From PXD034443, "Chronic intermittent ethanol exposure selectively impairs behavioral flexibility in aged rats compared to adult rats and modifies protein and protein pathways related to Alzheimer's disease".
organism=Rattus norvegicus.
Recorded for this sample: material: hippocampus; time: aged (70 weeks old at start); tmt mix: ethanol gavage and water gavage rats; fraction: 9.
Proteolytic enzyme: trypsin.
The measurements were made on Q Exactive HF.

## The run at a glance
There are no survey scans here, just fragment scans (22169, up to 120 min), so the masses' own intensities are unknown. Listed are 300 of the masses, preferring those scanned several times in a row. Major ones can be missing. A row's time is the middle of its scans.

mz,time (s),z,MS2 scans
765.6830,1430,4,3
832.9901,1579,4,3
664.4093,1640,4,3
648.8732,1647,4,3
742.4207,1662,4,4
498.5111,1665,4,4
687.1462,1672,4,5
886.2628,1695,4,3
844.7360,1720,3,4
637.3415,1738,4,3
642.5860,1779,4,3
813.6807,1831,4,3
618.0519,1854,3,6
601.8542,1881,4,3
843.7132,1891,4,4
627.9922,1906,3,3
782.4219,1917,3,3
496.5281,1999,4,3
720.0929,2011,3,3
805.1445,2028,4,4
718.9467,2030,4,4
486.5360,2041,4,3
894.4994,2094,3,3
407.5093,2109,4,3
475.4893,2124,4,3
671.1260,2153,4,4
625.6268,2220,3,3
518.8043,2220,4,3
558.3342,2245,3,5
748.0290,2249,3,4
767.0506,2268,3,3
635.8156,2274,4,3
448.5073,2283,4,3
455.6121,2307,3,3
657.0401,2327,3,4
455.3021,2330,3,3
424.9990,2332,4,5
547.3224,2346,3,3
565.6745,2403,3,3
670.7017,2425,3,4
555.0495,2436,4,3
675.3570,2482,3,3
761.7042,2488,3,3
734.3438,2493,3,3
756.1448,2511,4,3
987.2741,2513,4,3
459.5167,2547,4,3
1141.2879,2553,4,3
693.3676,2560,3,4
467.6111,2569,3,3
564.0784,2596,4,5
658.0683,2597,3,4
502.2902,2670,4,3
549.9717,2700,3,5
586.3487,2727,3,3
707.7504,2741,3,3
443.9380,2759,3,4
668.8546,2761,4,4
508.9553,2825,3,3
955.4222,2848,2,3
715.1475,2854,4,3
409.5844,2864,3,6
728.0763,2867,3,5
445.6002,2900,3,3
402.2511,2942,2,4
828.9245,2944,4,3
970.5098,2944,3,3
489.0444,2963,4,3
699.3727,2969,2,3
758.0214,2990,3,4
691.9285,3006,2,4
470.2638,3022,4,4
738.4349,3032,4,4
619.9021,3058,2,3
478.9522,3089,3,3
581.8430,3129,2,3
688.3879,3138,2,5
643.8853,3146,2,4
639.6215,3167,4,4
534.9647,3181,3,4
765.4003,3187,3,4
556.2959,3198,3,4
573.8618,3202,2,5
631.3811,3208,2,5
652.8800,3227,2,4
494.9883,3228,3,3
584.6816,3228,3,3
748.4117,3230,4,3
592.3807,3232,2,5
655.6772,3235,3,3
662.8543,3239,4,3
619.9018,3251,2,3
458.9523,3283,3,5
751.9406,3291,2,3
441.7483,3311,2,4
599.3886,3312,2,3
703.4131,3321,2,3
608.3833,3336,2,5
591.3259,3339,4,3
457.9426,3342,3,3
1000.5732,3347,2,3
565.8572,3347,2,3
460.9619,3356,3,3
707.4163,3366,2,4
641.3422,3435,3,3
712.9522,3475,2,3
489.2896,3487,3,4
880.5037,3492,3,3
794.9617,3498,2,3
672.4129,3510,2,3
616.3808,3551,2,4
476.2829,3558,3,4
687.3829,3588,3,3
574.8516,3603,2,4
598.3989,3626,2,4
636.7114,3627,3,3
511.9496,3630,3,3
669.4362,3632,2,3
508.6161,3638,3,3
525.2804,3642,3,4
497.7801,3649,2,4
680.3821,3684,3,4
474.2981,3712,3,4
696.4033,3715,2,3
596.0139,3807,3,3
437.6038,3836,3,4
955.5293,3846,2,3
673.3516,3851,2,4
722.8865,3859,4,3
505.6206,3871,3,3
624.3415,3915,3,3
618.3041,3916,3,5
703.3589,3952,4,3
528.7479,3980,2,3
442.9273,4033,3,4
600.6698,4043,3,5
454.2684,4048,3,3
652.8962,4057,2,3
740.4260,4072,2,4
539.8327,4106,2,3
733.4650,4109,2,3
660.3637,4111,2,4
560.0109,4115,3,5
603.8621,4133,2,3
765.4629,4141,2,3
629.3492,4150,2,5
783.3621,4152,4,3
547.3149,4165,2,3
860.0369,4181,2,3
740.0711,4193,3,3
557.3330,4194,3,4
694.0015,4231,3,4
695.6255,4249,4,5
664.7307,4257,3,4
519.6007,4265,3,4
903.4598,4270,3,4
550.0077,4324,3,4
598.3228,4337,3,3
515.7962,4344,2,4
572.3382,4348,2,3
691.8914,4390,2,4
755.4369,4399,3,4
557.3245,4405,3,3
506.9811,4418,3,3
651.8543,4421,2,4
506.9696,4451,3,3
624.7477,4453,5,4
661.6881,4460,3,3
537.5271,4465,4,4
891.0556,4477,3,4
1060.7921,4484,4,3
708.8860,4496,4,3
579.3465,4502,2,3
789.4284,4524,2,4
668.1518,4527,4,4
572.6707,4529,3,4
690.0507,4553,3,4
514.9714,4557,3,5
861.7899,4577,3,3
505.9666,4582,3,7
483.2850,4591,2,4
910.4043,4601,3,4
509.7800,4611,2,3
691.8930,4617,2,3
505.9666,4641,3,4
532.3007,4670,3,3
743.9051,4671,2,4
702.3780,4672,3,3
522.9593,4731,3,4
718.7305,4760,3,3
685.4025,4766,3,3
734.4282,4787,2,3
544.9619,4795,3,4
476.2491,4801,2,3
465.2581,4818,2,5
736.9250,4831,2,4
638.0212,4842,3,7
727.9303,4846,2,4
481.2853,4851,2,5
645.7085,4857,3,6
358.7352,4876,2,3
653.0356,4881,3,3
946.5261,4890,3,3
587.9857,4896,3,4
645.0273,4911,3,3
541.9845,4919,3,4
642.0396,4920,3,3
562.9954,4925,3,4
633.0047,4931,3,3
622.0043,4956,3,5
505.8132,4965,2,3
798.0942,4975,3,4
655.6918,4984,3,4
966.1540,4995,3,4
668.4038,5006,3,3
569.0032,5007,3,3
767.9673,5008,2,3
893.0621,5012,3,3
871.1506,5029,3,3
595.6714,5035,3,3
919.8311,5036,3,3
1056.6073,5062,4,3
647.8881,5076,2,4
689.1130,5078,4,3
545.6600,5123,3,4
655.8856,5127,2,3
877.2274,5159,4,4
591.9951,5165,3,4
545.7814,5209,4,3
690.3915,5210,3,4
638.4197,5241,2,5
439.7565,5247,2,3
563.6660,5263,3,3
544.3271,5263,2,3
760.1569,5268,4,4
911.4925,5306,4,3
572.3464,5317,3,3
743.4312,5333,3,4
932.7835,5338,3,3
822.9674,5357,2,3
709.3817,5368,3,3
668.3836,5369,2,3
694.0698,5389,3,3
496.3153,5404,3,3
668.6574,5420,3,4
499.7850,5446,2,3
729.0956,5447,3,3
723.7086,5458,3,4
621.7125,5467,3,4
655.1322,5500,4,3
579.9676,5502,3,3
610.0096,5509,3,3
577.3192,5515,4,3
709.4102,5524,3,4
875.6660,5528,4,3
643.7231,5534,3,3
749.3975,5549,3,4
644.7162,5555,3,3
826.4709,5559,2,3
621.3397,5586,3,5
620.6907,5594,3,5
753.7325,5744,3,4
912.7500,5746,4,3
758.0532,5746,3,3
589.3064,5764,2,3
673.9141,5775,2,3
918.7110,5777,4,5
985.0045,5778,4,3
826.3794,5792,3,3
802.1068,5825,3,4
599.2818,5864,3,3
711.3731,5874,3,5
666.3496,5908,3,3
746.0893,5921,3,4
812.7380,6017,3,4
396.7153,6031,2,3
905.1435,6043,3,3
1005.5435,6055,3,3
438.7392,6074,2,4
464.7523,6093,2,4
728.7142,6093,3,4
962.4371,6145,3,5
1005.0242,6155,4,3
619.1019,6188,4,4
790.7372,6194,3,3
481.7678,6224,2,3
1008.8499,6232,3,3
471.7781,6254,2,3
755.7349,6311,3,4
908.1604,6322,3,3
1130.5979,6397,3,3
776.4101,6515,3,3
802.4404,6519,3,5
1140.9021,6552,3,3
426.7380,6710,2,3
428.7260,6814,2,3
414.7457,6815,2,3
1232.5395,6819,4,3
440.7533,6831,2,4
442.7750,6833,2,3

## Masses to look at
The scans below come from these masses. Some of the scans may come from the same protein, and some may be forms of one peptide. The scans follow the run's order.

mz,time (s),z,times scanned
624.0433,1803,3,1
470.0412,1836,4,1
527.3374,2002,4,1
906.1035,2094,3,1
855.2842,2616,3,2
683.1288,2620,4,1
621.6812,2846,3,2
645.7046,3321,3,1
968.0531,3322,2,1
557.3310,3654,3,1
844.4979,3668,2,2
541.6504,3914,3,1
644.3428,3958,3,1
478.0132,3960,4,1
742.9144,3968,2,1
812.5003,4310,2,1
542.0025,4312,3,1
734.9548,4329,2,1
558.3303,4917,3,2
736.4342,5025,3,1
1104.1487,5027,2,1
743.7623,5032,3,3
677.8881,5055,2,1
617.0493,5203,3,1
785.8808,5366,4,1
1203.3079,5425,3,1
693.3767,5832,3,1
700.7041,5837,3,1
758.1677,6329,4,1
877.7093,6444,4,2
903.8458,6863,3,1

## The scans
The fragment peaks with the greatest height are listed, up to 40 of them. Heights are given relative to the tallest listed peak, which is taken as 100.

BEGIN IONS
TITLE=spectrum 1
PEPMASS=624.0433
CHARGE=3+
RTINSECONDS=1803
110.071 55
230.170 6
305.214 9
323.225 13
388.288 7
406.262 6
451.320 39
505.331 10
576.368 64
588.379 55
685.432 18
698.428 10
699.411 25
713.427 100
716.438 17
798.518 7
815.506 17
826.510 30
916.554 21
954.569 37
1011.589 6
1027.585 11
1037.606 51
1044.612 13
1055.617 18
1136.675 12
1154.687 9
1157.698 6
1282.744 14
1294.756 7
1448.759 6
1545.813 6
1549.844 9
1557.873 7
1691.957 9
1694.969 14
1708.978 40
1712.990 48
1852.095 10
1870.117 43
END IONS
Identified fragments: y1 = 451.320; y2 = 588.379; y3 = 716.438; y4 = 815.506; y5 = 916.554; y6 = 1044.612; y7 = 1157.698; y8 = 1294.756; b1 = 406.262; b2 = 505.331; b3 = 576.368; b4 = 713.427; b5 = 826.510; b6 = 954.569; b7 = 1055.617; b8 = 1154.687; b9 = 1282.744; y3-H2O = 698.428; y3-NH3 = 699.411; y6-NH3 = 1027.585; b7-H2O = 1037.606; b8-H2O = 1136.675; a4 = 685.432; a5 = 798.518; precursor = 1870.117; immonium H = 110.071; tag ion = 305.214
Hits:
  (+304.21)-TVAHIQTVQHK(+304.21), near certain, 99%

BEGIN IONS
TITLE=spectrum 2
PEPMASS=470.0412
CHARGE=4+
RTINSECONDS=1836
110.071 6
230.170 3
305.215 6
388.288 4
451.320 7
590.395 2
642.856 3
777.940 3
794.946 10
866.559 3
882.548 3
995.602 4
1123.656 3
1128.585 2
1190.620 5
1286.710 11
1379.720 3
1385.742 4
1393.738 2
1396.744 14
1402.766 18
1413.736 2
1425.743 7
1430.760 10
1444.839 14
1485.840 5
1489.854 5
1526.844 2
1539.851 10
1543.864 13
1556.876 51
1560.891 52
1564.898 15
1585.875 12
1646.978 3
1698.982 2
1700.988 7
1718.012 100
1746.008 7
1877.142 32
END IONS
Identified fragments: y1 = 451.320; y4 = 882.548; b2 = 866.559; b3 = 995.602; b4 = 1123.656; y2-NH3 = 590.395; precursor = 1877.142; tag ion = 305.215
Hits:
  (+304.21)-EK(+304.21)EQFRK(+304.21), very likely, 90%

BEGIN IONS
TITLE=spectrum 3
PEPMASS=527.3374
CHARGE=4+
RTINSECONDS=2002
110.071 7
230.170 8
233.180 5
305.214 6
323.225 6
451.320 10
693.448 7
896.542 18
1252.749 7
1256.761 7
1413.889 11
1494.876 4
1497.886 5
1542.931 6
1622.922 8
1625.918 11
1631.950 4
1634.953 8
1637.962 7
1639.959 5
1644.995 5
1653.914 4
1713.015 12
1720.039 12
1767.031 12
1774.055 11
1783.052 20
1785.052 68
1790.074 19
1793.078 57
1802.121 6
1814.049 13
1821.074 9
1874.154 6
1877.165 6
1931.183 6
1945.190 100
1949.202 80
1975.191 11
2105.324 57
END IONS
Identified fragments: y1 = 451.320; y3 = 693.448; b4 = 1413.889; b5 = 1542.931; tag ion = 305.214
Hits:
  (+304.21)-K(+304.21)K(+304.21)EDEIK(+304.21), very likely, 90%

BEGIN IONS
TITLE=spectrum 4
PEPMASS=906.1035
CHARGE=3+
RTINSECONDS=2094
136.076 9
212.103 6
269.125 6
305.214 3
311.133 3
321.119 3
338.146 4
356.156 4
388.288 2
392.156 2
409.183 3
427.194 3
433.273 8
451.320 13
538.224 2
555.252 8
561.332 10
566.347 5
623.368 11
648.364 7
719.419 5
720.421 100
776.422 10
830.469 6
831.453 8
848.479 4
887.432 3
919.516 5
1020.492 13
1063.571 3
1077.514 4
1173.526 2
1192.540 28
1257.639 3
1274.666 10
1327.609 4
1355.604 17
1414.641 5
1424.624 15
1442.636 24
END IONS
Identified fragments: y1 = 451.320; y2 = 566.347; y3 = 623.368; y4 = 720.421; y5 = 848.479; y6 = 919.516; y8 = 1063.571; y10 = 1274.666; b1 = 433.273; b2 = 561.332; b3 = 648.364; b4 = 776.422; b6 = 1020.492; b7 = 1077.514; b8 = 1192.540; b9 = 1355.604; b10 = 1442.636; y5-H2O = 830.469; y5-NH3 = 831.453; y10-NH3 = 1257.639; b10-H2O = 1424.624; a9 = 1327.609; a10 = 1414.641; internal PN = 212.103; internal PNG = 269.125; internal SPNG = 356.156; internal PNGSA = 427.194; internal PNGSAQ = 555.252; immonium Y = 136.076; tag ion = 305.214
Hits:
  (+304.21)-QQSQEDGDYSPNGSAQPGDK(+304.21), near certain, 99%

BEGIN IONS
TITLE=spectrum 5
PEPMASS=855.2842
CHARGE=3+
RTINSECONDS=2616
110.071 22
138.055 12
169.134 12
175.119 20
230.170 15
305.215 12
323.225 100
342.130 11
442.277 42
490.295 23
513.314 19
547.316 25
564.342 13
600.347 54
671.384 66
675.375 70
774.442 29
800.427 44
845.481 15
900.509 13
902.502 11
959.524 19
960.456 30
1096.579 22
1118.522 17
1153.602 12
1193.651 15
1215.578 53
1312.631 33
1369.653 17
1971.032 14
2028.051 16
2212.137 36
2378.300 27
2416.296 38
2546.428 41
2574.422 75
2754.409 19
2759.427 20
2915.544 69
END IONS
Identified fragments: no ion series assigned
Hits: no confident match

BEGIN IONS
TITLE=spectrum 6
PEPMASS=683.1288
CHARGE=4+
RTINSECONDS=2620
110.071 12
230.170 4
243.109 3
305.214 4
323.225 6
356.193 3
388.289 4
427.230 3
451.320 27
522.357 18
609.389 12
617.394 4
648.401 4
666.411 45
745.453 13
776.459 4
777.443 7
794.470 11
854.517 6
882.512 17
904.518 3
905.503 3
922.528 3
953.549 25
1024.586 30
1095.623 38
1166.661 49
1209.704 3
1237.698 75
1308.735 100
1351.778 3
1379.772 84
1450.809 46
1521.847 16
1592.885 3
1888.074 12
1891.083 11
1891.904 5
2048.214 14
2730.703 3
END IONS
Identified fragments: y1 = 451.320; y2 = 522.357; y3 = 609.389; y4 = 666.411; y5 = 794.470; y6 = 922.528; b3 = 617.394; b4 = 745.453; b5 = 882.512; b6 = 953.549; b7 = 1024.586; b8 = 1095.623; b9 = 1166.661; b10 = 1237.698; b11 = 1308.735; b12 = 1379.772; b13 = 1450.809; b14 = 1521.847; b15 = 1592.885; y4-H2O = 648.401; y5-H2O = 776.459; y5-NH3 = 777.443; y6-H2O = 904.518; y6-NH3 = 905.503; a5 = 854.517; a10 = 1209.704; a12 = 1351.778; internal NQ = 243.109; immonium H = 110.071; tag ion = 305.214
Hits:
  (+304.21)-LAQQHAAAAAAAAAATNQQGSAK(+304.21), near certain, 99%

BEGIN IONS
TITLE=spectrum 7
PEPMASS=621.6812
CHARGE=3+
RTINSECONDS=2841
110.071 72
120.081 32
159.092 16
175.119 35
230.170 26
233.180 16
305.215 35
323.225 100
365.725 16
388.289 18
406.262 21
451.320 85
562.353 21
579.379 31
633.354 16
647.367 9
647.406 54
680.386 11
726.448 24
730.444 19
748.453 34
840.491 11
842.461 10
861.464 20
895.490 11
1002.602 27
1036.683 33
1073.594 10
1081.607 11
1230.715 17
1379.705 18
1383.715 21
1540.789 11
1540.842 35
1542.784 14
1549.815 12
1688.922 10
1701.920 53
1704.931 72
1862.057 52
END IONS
Identified fragments: y1 = 451.320; y2 = 579.379; y3 = 726.448; y4 = 840.491; b1 = 406.262; b3 = 647.406; b4 = 748.453; b5 = 895.490; y2-NH3 = 562.353; b4-H2O = 730.444; b7-CH4SO = 1073.594; immonium F = 120.081; tag ion = 305.215
Hits:
  (+304.21)-TLQTM(+15.99)QNFQK(+304.21), near certain, 99%

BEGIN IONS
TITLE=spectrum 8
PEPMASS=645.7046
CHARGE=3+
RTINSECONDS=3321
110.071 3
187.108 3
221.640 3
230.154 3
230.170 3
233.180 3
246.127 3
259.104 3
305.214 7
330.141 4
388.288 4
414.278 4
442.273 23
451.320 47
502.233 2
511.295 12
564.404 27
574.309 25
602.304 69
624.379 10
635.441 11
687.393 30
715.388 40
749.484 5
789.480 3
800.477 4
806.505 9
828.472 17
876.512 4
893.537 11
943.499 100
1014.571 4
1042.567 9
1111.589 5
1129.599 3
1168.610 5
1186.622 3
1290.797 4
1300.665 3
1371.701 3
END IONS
Identified fragments: y1 = 451.320; y2 = 564.404; y3 = 635.441; y4 = 749.484; y5 = 806.505; y6 = 893.537; b1 = 442.273; b1²⁺ = 221.640; b2 = 602.304; b3 = 715.388; b4 = 828.472; b5 = 943.499; b6 = 1042.567; b7 = 1129.599; b8 = 1186.622; b9 = 1300.665; b10 = 1371.701; y5-NH3 = 789.480; y6-NH3 = 876.512; b7-H2O = 1111.589; b8-H2O = 1168.610; a1 = 414.278; a2 = 574.309; a3 = 687.393; a4 = 800.477; a6 = 1014.571; internal VS = 187.108; internal SGN = 259.104; internal SGNA = 330.141; internal C(+57.02)ILD = 502.233; immonium H = 110.071; tag ion = 305.214
Hits:
  (+304.21)-HC(+57.02)ILDVSGNAIK(+304.21), near certain, 99%

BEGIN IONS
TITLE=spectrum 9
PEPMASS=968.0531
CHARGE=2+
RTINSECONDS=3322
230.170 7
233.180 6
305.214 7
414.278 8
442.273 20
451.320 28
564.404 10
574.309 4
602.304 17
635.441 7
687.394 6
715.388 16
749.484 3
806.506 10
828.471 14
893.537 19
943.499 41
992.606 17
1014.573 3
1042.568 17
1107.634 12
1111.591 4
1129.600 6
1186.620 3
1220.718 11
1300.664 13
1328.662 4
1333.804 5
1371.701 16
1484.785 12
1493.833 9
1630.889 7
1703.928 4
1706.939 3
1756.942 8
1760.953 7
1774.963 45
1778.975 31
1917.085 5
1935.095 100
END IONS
Same neutral mass as scan 8, in a different charge state and at about the same time. Shared peaks include that scan's b9, b10, y1, y2, y3, y4, y5 and y6.
Identified fragments: y1 = 451.320; y2 = 564.404; y3 = 635.441; y4 = 749.484; y5 = 806.506; y6 = 893.537; y7 = 992.606; y8 = 1107.634; y9 = 1220.718; y10 = 1333.804; y11 = 1493.833; b1 = 442.273; b2 = 602.304; b3 = 715.388; b4 = 828.471; b5 = 943.499; b6 = 1042.568; b7 = 1129.600; b8 = 1186.620; b9 = 1300.664; b10 = 1371.701; b11 = 1484.785; b7-H2O = 1111.591; a1 = 414.278; a2 = 574.309; a3 = 687.394; a6 = 1014.573; precursor = 1935.095; tag ion = 305.214
Hits:
  (+304.21)-HC(+57.02)ILDVSGNAIK(+304.21), near certain, 99%

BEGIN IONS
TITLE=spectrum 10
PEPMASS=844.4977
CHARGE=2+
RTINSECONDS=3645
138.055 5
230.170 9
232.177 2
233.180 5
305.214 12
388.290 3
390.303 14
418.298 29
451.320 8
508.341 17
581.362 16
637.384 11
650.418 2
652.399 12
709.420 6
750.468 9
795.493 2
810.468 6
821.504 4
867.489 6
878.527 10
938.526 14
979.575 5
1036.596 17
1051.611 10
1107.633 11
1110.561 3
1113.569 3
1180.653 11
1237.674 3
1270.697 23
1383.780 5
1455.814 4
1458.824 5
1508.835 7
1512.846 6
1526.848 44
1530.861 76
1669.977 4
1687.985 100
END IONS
Identified fragments: y1 = 451.320; y2 = 508.341; y3 = 637.384; y4 = 750.468; y5 = 821.504; y6 = 878.527; y7 = 979.575; y8 = 1036.596; y9 = 1107.633; y10 = 1270.697; b1 = 418.298; b2 = 581.362; b3 = 652.399; b4 = 709.420; b5 = 810.468; b6 = 867.489; b7 = 938.526; b8 = 1051.611; b9 = 1180.653; b10 = 1237.674; a1 = 390.303; precursor = 1687.985; tag ion = 305.214
Hits:
  (+304.21)-IYAGTGALEGK(+304.21), near certain, 99%

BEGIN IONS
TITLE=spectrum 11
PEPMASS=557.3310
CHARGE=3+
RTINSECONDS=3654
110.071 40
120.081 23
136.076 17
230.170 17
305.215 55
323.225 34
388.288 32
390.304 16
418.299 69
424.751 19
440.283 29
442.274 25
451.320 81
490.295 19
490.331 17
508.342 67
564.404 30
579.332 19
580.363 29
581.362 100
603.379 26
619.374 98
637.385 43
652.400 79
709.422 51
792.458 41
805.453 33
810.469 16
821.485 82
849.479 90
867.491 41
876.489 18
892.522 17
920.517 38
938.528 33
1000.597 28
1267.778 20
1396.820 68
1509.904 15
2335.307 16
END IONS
Identified fragments: y1 = 451.320; y2 = 508.342; y3 = 619.374; b1 = 418.299; b2 = 581.362; b3 = 652.400; b4 = 709.422; b5 = 810.469; b6 = 867.491; b7 = 938.528; y2-H2O = 490.331; b5-H2O = 792.458; b6-H2O = 849.479; b7-H2O = 920.517; a1 = 390.304; immonium Y = 136.076; tag ion = 305.215
Hits:
  (+304.21)-IYAGTGALE(-18.01)GK(+304.21), toss-up, 40%
  (+304.21)-IYAGT(-18.01)GALEGK(+304.21), long shot, 5%
  another sequence or form, toss-up, 55%
These differ only in where the modification sits.

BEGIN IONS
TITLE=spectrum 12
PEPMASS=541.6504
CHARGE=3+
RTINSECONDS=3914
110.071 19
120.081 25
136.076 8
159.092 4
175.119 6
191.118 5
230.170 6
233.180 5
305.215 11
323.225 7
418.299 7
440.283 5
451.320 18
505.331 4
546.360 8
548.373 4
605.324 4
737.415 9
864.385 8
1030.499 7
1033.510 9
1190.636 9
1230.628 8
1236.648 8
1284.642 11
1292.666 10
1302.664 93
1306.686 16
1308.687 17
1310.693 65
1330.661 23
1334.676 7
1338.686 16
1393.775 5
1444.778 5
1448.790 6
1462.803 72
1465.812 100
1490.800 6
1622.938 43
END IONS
Identified fragments: no ion series assigned
Hits: no confident match

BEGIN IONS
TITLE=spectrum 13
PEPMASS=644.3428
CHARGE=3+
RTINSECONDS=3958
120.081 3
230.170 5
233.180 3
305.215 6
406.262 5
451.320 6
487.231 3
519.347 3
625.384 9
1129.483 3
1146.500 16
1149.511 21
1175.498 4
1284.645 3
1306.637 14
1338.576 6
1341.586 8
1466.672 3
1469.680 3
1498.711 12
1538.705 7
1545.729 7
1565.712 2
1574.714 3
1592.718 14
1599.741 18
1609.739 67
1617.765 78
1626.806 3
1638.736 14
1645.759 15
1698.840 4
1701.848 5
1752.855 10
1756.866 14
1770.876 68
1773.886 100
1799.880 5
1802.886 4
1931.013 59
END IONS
Identified fragments: y1 = 451.320; y3 = 625.384; b1 = 406.262; b2 = 519.347; b8 = 1306.637; precursor = 1931.013; immonium F = 120.081; tag ion = 305.215
Hits:
  (+304.21)-TIQNNFFDSSK(+304.21) and a sodium ion in place of a proton (+21.982 Da), position not fixed by the fragments, long shot, 25%
  another sequence or form, likely, 75%

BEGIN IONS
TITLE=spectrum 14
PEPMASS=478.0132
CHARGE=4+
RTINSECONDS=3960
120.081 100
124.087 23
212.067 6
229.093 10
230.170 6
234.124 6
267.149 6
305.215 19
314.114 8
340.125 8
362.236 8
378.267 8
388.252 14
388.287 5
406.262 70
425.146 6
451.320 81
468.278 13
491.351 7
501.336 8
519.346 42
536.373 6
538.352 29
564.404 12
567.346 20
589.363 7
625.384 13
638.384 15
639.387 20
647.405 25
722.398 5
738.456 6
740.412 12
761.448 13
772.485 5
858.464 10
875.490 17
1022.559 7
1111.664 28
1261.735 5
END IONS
Identified fragments: y1 = 451.320; y2 = 538.352; y3 = 625.384; y4 = 740.412; b1 = 406.262; b2 = 519.346; b3 = 647.405; b4 = 761.448; b5 = 875.490; b6 = 1022.559; y4-H2O = 722.398; b2-H2O = 501.336; b5-NH3 = 858.464; a1 = 378.267; a2 = 491.351; internal NN = 229.093; immonium F = 120.081; tag ion = 305.215
Hits:
  (+304.21)-TIQNNFFDSSK(+304.21), near certain, 99%

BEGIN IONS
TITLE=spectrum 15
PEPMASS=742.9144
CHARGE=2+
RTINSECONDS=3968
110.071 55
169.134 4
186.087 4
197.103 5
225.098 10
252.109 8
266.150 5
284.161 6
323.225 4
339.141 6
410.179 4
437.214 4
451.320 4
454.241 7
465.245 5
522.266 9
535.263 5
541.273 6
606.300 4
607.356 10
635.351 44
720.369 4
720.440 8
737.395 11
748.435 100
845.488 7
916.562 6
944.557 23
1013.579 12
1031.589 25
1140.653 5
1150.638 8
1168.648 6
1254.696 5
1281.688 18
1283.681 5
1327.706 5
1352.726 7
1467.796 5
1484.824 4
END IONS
Identified fragments: y4 = 454.241; y5 = 541.273; y7 = 737.395; b1 = 465.245; b2 = 522.266; b3 = 635.351; b4 = 748.435; b5 = 845.488; b6 = 944.557; b7 = 1031.589; b8 = 1168.648; y4-NH3 = 437.214; y7-NH3 = 720.369; b7-H2O = 1013.579; b8-H2O = 1150.638; a3 = 607.356; a4 = 720.440; a6 = 916.562; a8 = 1140.653; precursor = 1484.824; internal NA = 186.087; internal SH-CO = 197.103; internal SH = 225.098; internal HN = 252.109; internal PVS-H2O = 266.150; internal PVS = 284.161; internal SHN = 339.141; internal SHNA = 410.179; internal PVSHN = 535.263; internal PVSHNA = 606.300; immonium H = 110.071
Hits:
  (+304.21)-C(+57.02)GLLPVSHNAL, near certain, 99%

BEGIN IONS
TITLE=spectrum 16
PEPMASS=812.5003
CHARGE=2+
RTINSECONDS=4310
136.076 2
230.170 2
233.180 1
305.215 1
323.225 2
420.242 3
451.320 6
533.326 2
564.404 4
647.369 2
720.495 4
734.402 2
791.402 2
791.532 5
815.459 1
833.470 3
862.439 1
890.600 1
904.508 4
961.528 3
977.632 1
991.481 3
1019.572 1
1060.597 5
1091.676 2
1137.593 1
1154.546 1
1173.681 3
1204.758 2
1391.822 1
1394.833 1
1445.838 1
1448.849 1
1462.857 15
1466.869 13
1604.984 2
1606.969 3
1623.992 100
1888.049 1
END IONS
Identified fragments: y1 = 451.320; y2 = 564.404; y4 = 720.495; y5 = 791.532; y6 = 890.600; y7 = 977.632; y8 = 1091.676; y9 = 1204.758; b1 = 420.242; b2 = 533.326; b3 = 647.369; b4 = 734.402; b5 = 833.470; b6 = 904.508; b7 = 961.528; b8 = 1060.597; b9 = 1173.681; b5-H2O = 815.459; precursor = 1623.992; tag ion = 305.215
Hits:
  (+304.21)-DINSVAGVLK(+304.21), near certain, 99%

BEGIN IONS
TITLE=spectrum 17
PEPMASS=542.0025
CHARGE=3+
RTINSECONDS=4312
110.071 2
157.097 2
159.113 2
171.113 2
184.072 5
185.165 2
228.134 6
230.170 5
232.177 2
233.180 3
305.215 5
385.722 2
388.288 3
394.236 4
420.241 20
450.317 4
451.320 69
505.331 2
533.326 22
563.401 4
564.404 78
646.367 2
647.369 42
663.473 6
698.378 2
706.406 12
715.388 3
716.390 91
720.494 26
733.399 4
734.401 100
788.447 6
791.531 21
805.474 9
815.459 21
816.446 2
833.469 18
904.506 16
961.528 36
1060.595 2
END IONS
The same neutral mass as scan 16, at another charge and at about the same time. Recurring here: that scan's b5, b6, b7, b8, y1, y2, y4 and y5.
Identified fragments: y1 = 451.320; y2 = 564.404; y3 = 663.473; y4 = 720.494; y5 = 791.531; b1 = 420.241; b2 = 533.326; b3 = 647.369; b4 = 734.401; b5 = 833.469; b6 = 904.506; b7 = 961.528; b8 = 1060.595; b4-H2O = 716.390; b5-H2O = 815.459; b5-NH3 = 816.446; a2 = 505.331; a4 = 706.406; a5 = 805.474; internal GV = 157.097; internal VA = 171.113; internal IN = 228.134; tag ion = 305.215
Hits:
  (+304.21)-DINSVAGVLK(+304.21), near certain, 99%

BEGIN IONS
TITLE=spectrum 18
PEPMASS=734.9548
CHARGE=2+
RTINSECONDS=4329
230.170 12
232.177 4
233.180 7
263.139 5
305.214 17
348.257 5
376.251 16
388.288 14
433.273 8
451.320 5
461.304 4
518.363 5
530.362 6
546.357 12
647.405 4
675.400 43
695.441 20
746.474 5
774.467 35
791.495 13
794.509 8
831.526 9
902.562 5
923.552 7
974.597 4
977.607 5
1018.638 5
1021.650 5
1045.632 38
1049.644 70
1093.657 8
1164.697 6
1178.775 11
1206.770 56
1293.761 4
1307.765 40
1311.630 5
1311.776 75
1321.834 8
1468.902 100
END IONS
Identified fragments: y2 = 263.139; y3 = 695.441; y4 = 794.509; y5 = 923.552; y7 = 1093.657; b1 = 376.251; b2 = 433.273; b3 = 546.357; b4 = 675.400; b5 = 774.467; b6 = 1206.770; a1 = 348.257; a3 = 518.363; a4 = 647.405; a5 = 746.474; a6 = 1178.775; precursor = 1468.902; tag ion = 305.214
Hits:
  (+304.21)-AGLEVK(+304.21)PF, near certain, 99%

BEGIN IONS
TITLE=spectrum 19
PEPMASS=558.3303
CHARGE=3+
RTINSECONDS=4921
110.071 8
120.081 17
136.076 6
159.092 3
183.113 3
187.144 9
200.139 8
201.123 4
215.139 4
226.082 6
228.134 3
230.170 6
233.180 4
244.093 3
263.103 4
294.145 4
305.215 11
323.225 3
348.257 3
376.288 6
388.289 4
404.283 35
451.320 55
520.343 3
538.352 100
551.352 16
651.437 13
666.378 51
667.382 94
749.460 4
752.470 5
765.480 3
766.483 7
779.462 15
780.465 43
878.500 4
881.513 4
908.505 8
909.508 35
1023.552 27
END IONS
Identified fragments: y1 = 451.320; y2 = 538.352; y3 = 651.437; y4 = 765.480; b1 = 404.283; b2 = 551.352; b3 = 666.378; b4 = 779.462; b5 = 908.505; y2-H2O = 520.343; a1 = 376.288; internal LS-H2O = 183.113; internal NL-CO = 200.139; internal LS = 201.123; internal EN-H2O = 226.082; internal NL = 228.134; internal EN = 244.093; internal FD = 263.103; immonium F = 120.081; tag ion = 305.215
Hits:
  (+304.21)-VFDLENLSK(+304.21), near certain, 99%

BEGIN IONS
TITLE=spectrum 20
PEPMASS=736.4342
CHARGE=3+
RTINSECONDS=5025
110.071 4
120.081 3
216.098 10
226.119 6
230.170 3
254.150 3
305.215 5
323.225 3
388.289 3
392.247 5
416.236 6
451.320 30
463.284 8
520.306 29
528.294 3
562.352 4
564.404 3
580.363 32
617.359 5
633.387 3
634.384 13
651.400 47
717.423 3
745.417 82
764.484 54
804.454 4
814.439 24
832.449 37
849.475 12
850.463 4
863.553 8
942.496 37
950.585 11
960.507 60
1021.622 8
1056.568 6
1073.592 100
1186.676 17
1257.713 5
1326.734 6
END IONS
Identified fragments: y1 = 451.320; y2 = 580.363; y3 = 651.400; y4 = 764.484; y5 = 863.553; y6 = 950.585; y7 = 1021.622; b1 = 392.247; b2 = 463.284; b3 = 520.306; b4 = 617.359; b5 = 745.417; b6 = 832.449; b7 = 960.507; b8 = 1073.592; b9 = 1186.676; b10 = 1257.713; y2-H2O = 562.352; y3-H2O = 633.387; b6-H2O = 814.439; b7-H2O = 942.496; b8-NH3 = 1056.568; b11-H2O = 1326.734; a5 = 717.423; a6 = 804.454; internal QS = 216.098; internal PQ = 226.119; tag ion = 305.215
Hits:
  (+304.21)-SAGPQSQLLASVIAEK(+304.21), near certain, 99%

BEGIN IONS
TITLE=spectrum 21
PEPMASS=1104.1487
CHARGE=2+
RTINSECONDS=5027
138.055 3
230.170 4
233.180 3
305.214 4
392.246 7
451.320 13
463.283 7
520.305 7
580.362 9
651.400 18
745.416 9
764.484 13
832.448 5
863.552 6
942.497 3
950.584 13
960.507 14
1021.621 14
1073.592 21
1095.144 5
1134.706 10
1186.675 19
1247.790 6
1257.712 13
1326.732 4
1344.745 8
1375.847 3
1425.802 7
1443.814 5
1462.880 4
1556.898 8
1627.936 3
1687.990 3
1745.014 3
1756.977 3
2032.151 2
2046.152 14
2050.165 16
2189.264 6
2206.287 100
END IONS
The same neutral mass as scan 20, in a different charge state and at about the same time. Shared peaks include that scan's b10, y1, y2, y3, y4, y5, y6 and y7.
Identified fragments: y1 = 451.320; y2 = 580.362; y3 = 651.400; y4 = 764.484; y5 = 863.552; y6 = 950.584; y7 = 1021.621; y8 = 1134.706; y9 = 1247.790; y10 = 1375.847; y11 = 1462.880; y13 = 1687.990; y14 = 1745.014; b1 = 392.246; b2 = 463.283; b3 = 520.305; b5 = 745.416; b6 = 832.448; b7 = 960.507; b8 = 1073.592; b9 = 1186.675; b10 = 1257.712; b11 = 1344.745; b12 = 1443.814; b13 = 1556.898; b14 = 1627.936; b15 = 1756.977; b7-H2O = 942.497; b11-H2O = 1326.732; b12-H2O = 1425.802; precursor-H2O²⁺ = 1095.144; tag ion = 305.214
Hits:
  (+304.21)-SAGPQSQLLASVIAEK(+304.21), near certain, 99%

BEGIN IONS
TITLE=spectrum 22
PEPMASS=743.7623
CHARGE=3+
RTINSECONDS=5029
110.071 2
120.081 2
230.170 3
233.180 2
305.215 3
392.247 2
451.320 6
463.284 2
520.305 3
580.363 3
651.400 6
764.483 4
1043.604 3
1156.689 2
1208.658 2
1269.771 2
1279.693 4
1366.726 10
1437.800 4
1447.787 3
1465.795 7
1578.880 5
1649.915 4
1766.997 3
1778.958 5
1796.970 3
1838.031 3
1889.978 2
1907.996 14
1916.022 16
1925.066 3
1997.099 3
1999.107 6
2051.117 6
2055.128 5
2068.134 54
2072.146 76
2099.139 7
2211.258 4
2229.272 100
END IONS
Identified fragments: no ion series assigned
Hits: not identified

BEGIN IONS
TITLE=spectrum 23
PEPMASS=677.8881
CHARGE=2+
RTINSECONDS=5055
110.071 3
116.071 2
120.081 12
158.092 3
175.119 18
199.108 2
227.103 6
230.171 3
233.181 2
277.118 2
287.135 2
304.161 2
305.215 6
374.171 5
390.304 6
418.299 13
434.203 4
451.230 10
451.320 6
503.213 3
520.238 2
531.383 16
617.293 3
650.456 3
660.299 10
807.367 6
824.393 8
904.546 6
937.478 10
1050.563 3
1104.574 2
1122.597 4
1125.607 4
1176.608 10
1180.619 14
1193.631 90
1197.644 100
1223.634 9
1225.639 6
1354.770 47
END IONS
Identified fragments: y1 = 175.119; y2 = 304.161; y3 = 451.230; y6 = 824.393; y7 = 937.478; b1 = 418.299; b2 = 531.383; b5 = 904.546; y1-NH3 = 158.092; y2-NH3 = 287.135; y3-NH3 = 434.203; y5-NH3 = 660.299; y6-NH3 = 807.367; a1 = 390.304; a3 = 650.456; precursor = 1354.770; internal FPE = 374.171; internal PEFE = 503.213; immonium F = 120.081; tag ion = 305.215
Hits:
  (+304.21)-LIFPEFER, near certain, 99%

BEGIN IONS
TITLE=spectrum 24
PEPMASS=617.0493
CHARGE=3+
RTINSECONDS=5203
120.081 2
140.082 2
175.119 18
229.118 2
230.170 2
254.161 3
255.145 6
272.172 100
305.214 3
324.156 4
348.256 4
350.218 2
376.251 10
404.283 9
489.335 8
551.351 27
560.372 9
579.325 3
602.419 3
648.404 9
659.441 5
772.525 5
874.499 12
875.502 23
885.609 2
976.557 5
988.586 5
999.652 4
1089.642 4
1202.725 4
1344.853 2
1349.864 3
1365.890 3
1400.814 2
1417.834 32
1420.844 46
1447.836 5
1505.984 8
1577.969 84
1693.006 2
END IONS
Identified fragments: y1 = 175.119; y2 = 272.172; b1 = 376.251; b2 = 489.335; b3 = 602.419; b4 = 659.441; b5 = 772.525; b6 = 885.609; b7 = 999.652; b10 = 1365.890; b12 = 1577.969; y2-H2O = 254.161; y2-NH3 = 255.145; a1 = 348.256; internal PLRPD = 579.325; tag ion = 305.214
Hits:
  (+304.21)-ALLGLLNPLRPDPR, near certain, 99%

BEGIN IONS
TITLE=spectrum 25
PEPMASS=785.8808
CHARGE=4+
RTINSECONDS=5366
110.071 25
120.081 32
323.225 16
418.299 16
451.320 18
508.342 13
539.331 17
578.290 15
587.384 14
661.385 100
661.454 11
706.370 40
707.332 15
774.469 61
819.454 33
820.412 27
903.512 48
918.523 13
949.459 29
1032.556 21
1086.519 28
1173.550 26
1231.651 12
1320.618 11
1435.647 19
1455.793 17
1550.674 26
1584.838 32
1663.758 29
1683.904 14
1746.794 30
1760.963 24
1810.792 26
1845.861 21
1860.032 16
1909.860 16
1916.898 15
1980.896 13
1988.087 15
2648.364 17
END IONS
Identified fragments: y5 = 578.290; y6 = 707.332; y7 = 820.412; y8 = 949.459; y9 = 1086.519; y10 = 1173.550; y11 = 1320.618; y12 = 1435.647; y13 = 1550.674; y14 = 1663.758; y15 = 1810.792; y16 = 1909.860; y17 = 1980.896; b1 = 418.299; b4 = 661.385; b5 = 774.469; b6 = 903.512; b7 = 1032.556; b9 = 1231.651; y15-CH4SO = 1746.794; y16-CH4SO = 1845.861; y17-CH4SO = 1916.898; immonium H = 110.071; immonium F = 120.081
Hits:
  (+304.21)-IGGELEEQAVM(+15.99)LDDFSHELESTQSR, near certain, 99%

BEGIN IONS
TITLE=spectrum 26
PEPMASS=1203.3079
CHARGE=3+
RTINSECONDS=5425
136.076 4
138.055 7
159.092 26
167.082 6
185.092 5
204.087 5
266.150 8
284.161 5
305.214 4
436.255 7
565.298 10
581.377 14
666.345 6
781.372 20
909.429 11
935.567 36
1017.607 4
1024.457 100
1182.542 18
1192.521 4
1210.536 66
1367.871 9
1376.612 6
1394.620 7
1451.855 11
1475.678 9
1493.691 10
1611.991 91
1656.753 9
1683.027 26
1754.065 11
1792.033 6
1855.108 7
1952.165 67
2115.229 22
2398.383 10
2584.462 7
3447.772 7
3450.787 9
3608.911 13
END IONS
Identified fragments: y5 = 581.377; y9 = 935.567; y10 = 1367.871; y12 = 1611.991; y13 = 1683.027; y14 = 1754.065; y15 = 1855.108; y16 = 1952.165; y17 = 2115.229; y20 = 2398.383; y21 = 2584.462; b1 = 436.255; b2 = 565.298; b3 = 666.345; b4 = 781.372; b5 = 909.429; b6 = 1024.457; b7 = 1210.536; b9 = 1394.620; b10 = 1493.691; b11 = 1656.753; b7-H2O = 1192.521; b9-H2O = 1376.612; b10-H2O = 1475.678; a7 = 1182.542; internal PS-H2O = 167.082; internal PS = 185.092; internal PSV-H2O = 266.150; internal PSV = 284.161; immonium Y = 136.076; immonium W = 159.092; tag ion = 305.214
Hits:
  (+304.21)-METDQDWPSVYPTAAPFK(+304.21)PSAVPLPVR, near certain, 99%

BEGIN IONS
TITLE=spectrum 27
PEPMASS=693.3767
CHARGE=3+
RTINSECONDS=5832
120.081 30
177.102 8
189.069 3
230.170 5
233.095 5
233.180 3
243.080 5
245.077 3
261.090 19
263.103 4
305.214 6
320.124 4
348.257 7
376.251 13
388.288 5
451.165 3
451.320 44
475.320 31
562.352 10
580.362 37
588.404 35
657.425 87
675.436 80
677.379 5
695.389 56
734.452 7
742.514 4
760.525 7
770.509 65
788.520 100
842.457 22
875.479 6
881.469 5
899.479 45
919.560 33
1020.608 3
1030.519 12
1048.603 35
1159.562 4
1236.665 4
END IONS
Identified fragments: y1 = 451.320; y2 = 580.362; y3 = 695.389; y4 = 842.457; y5 = 899.479; y6 = 1030.519; y7 = 1159.562; b1 = 376.251; b2 = 475.320; b3 = 588.404; b4 = 675.436; b5 = 788.520; b6 = 919.560; b7 = 1048.603; b9 = 1236.665; y2-H2O = 562.352; y3-H2O = 677.379; y5-H2O = 881.469; b4-H2O = 657.425; b5-H2O = 770.509; a1 = 348.257; a5 = 760.525; a7 = 1020.608; internal MG = 189.069; internal ME-CO = 233.095; internal ME-H2O = 243.080; internal DE = 245.077; internal ME = 261.090; internal FD = 263.103; internal GFD = 320.124; internal MGFD = 451.165; immonium F = 120.081; tag ion = 305.214
Hits:
  (+304.21)-AVISLMEMGFDEK(+304.21), near certain, 99%

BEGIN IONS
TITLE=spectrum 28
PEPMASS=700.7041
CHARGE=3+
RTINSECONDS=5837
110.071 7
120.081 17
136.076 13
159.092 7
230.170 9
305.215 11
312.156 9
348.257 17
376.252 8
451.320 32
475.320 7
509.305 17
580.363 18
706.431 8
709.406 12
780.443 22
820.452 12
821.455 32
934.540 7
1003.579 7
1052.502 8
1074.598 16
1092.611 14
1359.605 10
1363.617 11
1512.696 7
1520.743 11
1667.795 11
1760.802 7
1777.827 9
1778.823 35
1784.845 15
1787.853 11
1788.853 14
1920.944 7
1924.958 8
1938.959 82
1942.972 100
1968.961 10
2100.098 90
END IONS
Compared with scan 27, this peptide measures about 21.98 Da heavier. The peaks in common include that scan's b1, b2, y1 and y2. Moved by the same mass: scan 27's y6 to 1052.502.
Identified fragments: y1 = 451.320; y2 = 580.363; y6 = 1052.502; y10 = 1512.696; b1 = 376.252; b2 = 475.320; b11 = 1520.743; a1 = 348.257; precursor = 2100.098; immonium F = 120.081; tag ion = 305.215
Hits:
  (+304.21)-AVISLMEMGFDEK(+304.21) + a sodium ion in place of a proton (+21.982 Da) (site open), very likely, 90%

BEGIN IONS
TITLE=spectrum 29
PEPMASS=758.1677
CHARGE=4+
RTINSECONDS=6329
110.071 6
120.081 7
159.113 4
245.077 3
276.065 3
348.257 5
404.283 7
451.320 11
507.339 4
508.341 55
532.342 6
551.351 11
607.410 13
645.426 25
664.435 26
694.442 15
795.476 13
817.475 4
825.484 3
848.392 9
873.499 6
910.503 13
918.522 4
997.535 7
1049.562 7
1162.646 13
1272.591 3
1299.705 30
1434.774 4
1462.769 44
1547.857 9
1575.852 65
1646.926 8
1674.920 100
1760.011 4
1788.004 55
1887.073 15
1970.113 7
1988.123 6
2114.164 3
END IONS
Identified fragments: y1 = 451.320; y2 = 508.341; y3 = 607.410; y4 = 694.442; y5 = 825.484; b2 = 532.342; b3 = 645.426; b5 = 817.475; b6 = 918.522; b7 = 1049.562; b8 = 1162.646; b9 = 1299.705; b10 = 1462.769; b11 = 1575.852; b12 = 1674.920; b13 = 1788.004; b14 = 1887.073; b15 = 1988.123; b15-H2O = 1970.113; a10 = 1434.774; a11 = 1547.857; a12 = 1646.926; a13 = 1760.011; immonium H = 110.071
Hits:
  (+304.21)-LNLGDTMLHYLVLVTGC(+57.02)MSVGK(+304.21), near certain, 99%

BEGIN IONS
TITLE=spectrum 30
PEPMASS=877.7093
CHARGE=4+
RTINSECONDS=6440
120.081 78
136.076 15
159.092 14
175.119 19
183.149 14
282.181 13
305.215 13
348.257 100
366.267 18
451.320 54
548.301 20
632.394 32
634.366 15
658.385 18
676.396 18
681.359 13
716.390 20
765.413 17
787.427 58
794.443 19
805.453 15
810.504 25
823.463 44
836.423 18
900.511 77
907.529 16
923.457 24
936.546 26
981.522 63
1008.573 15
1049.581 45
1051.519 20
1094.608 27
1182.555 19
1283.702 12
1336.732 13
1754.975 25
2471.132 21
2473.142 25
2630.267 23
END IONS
Identified fragments: y1 = 175.119; y5 = 681.359; y6 = 794.443; y7 = 907.529; y8 = 1008.573; y10 = 1283.702; b4 = 676.396; b5 = 823.463; b6 = 936.546; y11-H2O = 1336.732; b4-H2O = 658.385; b5-H2O = 805.453; immonium F = 120.081; immonium Y = 136.076; tag ion = 305.215
Hits:
  (+304.21)-NGLSFIETSALDSTNVEAAFQTILTEIYR, very likely, 90%

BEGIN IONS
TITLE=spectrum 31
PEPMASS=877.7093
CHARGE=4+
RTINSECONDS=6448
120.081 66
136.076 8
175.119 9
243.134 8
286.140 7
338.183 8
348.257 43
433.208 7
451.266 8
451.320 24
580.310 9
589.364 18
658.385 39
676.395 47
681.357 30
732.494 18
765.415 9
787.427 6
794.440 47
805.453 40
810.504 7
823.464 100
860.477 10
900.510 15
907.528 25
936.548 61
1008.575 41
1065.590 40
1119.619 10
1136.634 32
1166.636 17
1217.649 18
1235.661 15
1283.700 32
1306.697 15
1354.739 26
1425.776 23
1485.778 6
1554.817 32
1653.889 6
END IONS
The same precursor as scan 30 and at about the same time. Recurring here: scan 30's b5, b6, y1, y5, y6, y7, y8 and y10.
Identified fragments: y1 = 175.119; y2 = 338.183; y3 = 451.266; y4 = 580.310; y5 = 681.357; y6 = 794.440; y7 = 907.528; y8 = 1008.575; y9 = 1136.634; y10 = 1283.700; y11 = 1354.739; y12 = 1425.776; y13 = 1554.817; y14 = 1653.889; b3 = 589.364; b4 = 676.395; b5 = 823.464; b6 = 936.548; b7 = 1065.590; b8 = 1166.636; b4-H2O = 658.385; b5-H2O = 805.453; b9-H2O = 1235.661; b10-H2O = 1306.697; internal IE = 243.134; immonium F = 120.081; immonium Y = 136.076
Hits:
  (+304.21)-NGLSFIETSALDSTNVEAAFQTILTEIYR, near certain, 99%

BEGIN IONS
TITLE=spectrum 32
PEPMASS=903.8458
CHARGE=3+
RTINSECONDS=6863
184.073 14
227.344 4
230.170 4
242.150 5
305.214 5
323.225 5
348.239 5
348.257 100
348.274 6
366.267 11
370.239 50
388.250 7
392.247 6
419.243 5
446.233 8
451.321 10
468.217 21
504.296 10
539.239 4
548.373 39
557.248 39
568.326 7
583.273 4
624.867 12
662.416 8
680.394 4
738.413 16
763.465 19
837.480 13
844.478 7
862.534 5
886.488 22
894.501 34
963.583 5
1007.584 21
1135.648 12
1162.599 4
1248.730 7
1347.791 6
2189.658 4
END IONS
Identified fragments: no ion series assigned
Hits: no confident match

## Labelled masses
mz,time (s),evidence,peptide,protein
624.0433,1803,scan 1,(+304.21)-TVAHIQTVQHK(+304.21),Acadl
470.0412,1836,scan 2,(+304.21)-EK(+304.21)EQFRK(+304.21),Hnrnpa2b1
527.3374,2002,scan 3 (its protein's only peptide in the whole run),(+304.21)-K(+304.21)K(+304.21)EDEIK(+304.21),Chd2 (rests on one peptide)
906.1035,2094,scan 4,(+304.21)-QQSQEDGDYSPNGSAQPGDK(+304.21),Dhtkd1
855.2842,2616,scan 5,not assigned,-
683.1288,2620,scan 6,(+304.21)-LAQQHAAAAAAAAAATNQQGSAK(+304.21),Tbl1xr1
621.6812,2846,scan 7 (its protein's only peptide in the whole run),(+304.21)-TLQTM(+15.99)QNFQK(+304.21),Chmp2b (rests on one peptide)
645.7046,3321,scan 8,(+304.21)-HC(+57.02)ILDVSGNAIK(+304.21),Dlg2 (or a close relative)
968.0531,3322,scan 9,(+304.21)-HC(+57.02)ILDVSGNAIK(+304.21),Dlg2 (or a close relative)
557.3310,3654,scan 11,(+304.21)-IYAGTGALE(-18.01)GK(+304.21) (only a guess),"Synj1, if the peptide is right"
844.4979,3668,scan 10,(+304.21)-IYAGTGALEGK(+304.21),Synj1
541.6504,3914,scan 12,not assigned,-
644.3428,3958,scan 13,"(+304.21)-TIQNNFFDSSK(+304.21) plus a sodium ion in place of a proton (+21.982 Da), site not determined (only a guess)","Synj1, if the peptide is right"
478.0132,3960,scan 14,(+304.21)-TIQNNFFDSSK(+304.21),Synj1
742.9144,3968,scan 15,(+304.21)-C(+57.02)GLLPVSHNAL,Add2
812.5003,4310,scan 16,(+304.21)-DINSVAGVLK(+304.21),Srgap3
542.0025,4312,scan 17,(+304.21)-DINSVAGVLK(+304.21),Srgap3
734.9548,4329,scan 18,(+304.21)-AGLEVK(+304.21)PF,Aspa
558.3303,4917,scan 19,(+304.21)-VFDLENLSK(+304.21),Aspa
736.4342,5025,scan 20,(+304.21)-SAGPQSQLLASVIAEK(+304.21),Add2
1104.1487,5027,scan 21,(+304.21)-SAGPQSQLLASVIAEK(+304.21),Add2
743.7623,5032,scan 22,not assigned,-
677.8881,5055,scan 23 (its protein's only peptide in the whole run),(+304.21)-LIFPEFER,Gucy1a1 (rests on one peptide)
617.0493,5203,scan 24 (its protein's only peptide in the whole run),(+304.21)-ALLGLLNPLRPDPR,Ano8 (rests on one peptide)
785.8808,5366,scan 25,(+304.21)-IGGELEEQAVM(+15.99)LDDFSHELESTQSR,Stx6
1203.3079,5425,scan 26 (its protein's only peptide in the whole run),(+304.21)-METDQDWPSVYPTAAPFK(+304.21)PSAVPLPVR,Mrps35 (rests on one peptide)
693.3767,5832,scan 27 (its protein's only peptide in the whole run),(+304.21)-AVISLMEMGFDEK(+304.21),Ubac1 (rests on one peptide)
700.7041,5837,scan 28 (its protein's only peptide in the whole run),(+304.21)-AVISLMEMGFDEK(+304.21) with a sodium ion in place of a proton (+21.982 Da) (unlocalised),Ubac1 (rests on one peptide)
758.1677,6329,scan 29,(+304.21)-LNLGDTMLHYLVLVTGC(+57.02)MSVGK(+304.21),Synj1
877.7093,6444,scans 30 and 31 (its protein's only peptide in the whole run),(+304.21)-NGLSFIETSALDSTNVEAAFQTILTEIYR,Rab11a (rests on one peptide)
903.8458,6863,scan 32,not assigned,-

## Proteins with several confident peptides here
- Scans 10, 14 and 29: 3 peptides of Synaptojanin-1 (Synj1, Q62910). These scans cover residues 68-89, 439-449 and 462-472 of its 1574 residues. Scans 11 and 13 may belong here too.
- Scans 15, 20 and 21: 2 peptides of Beta-adducin (Add2, Q05764). These scans cover residues 241-251 and 512-527 of its 725 residues.
- Scans 18 and 19: 2 peptides of Aspartoacylase (Aspa, Q9R1T5). These scans cover residues 43-50 and 71-79 of its 312 residues.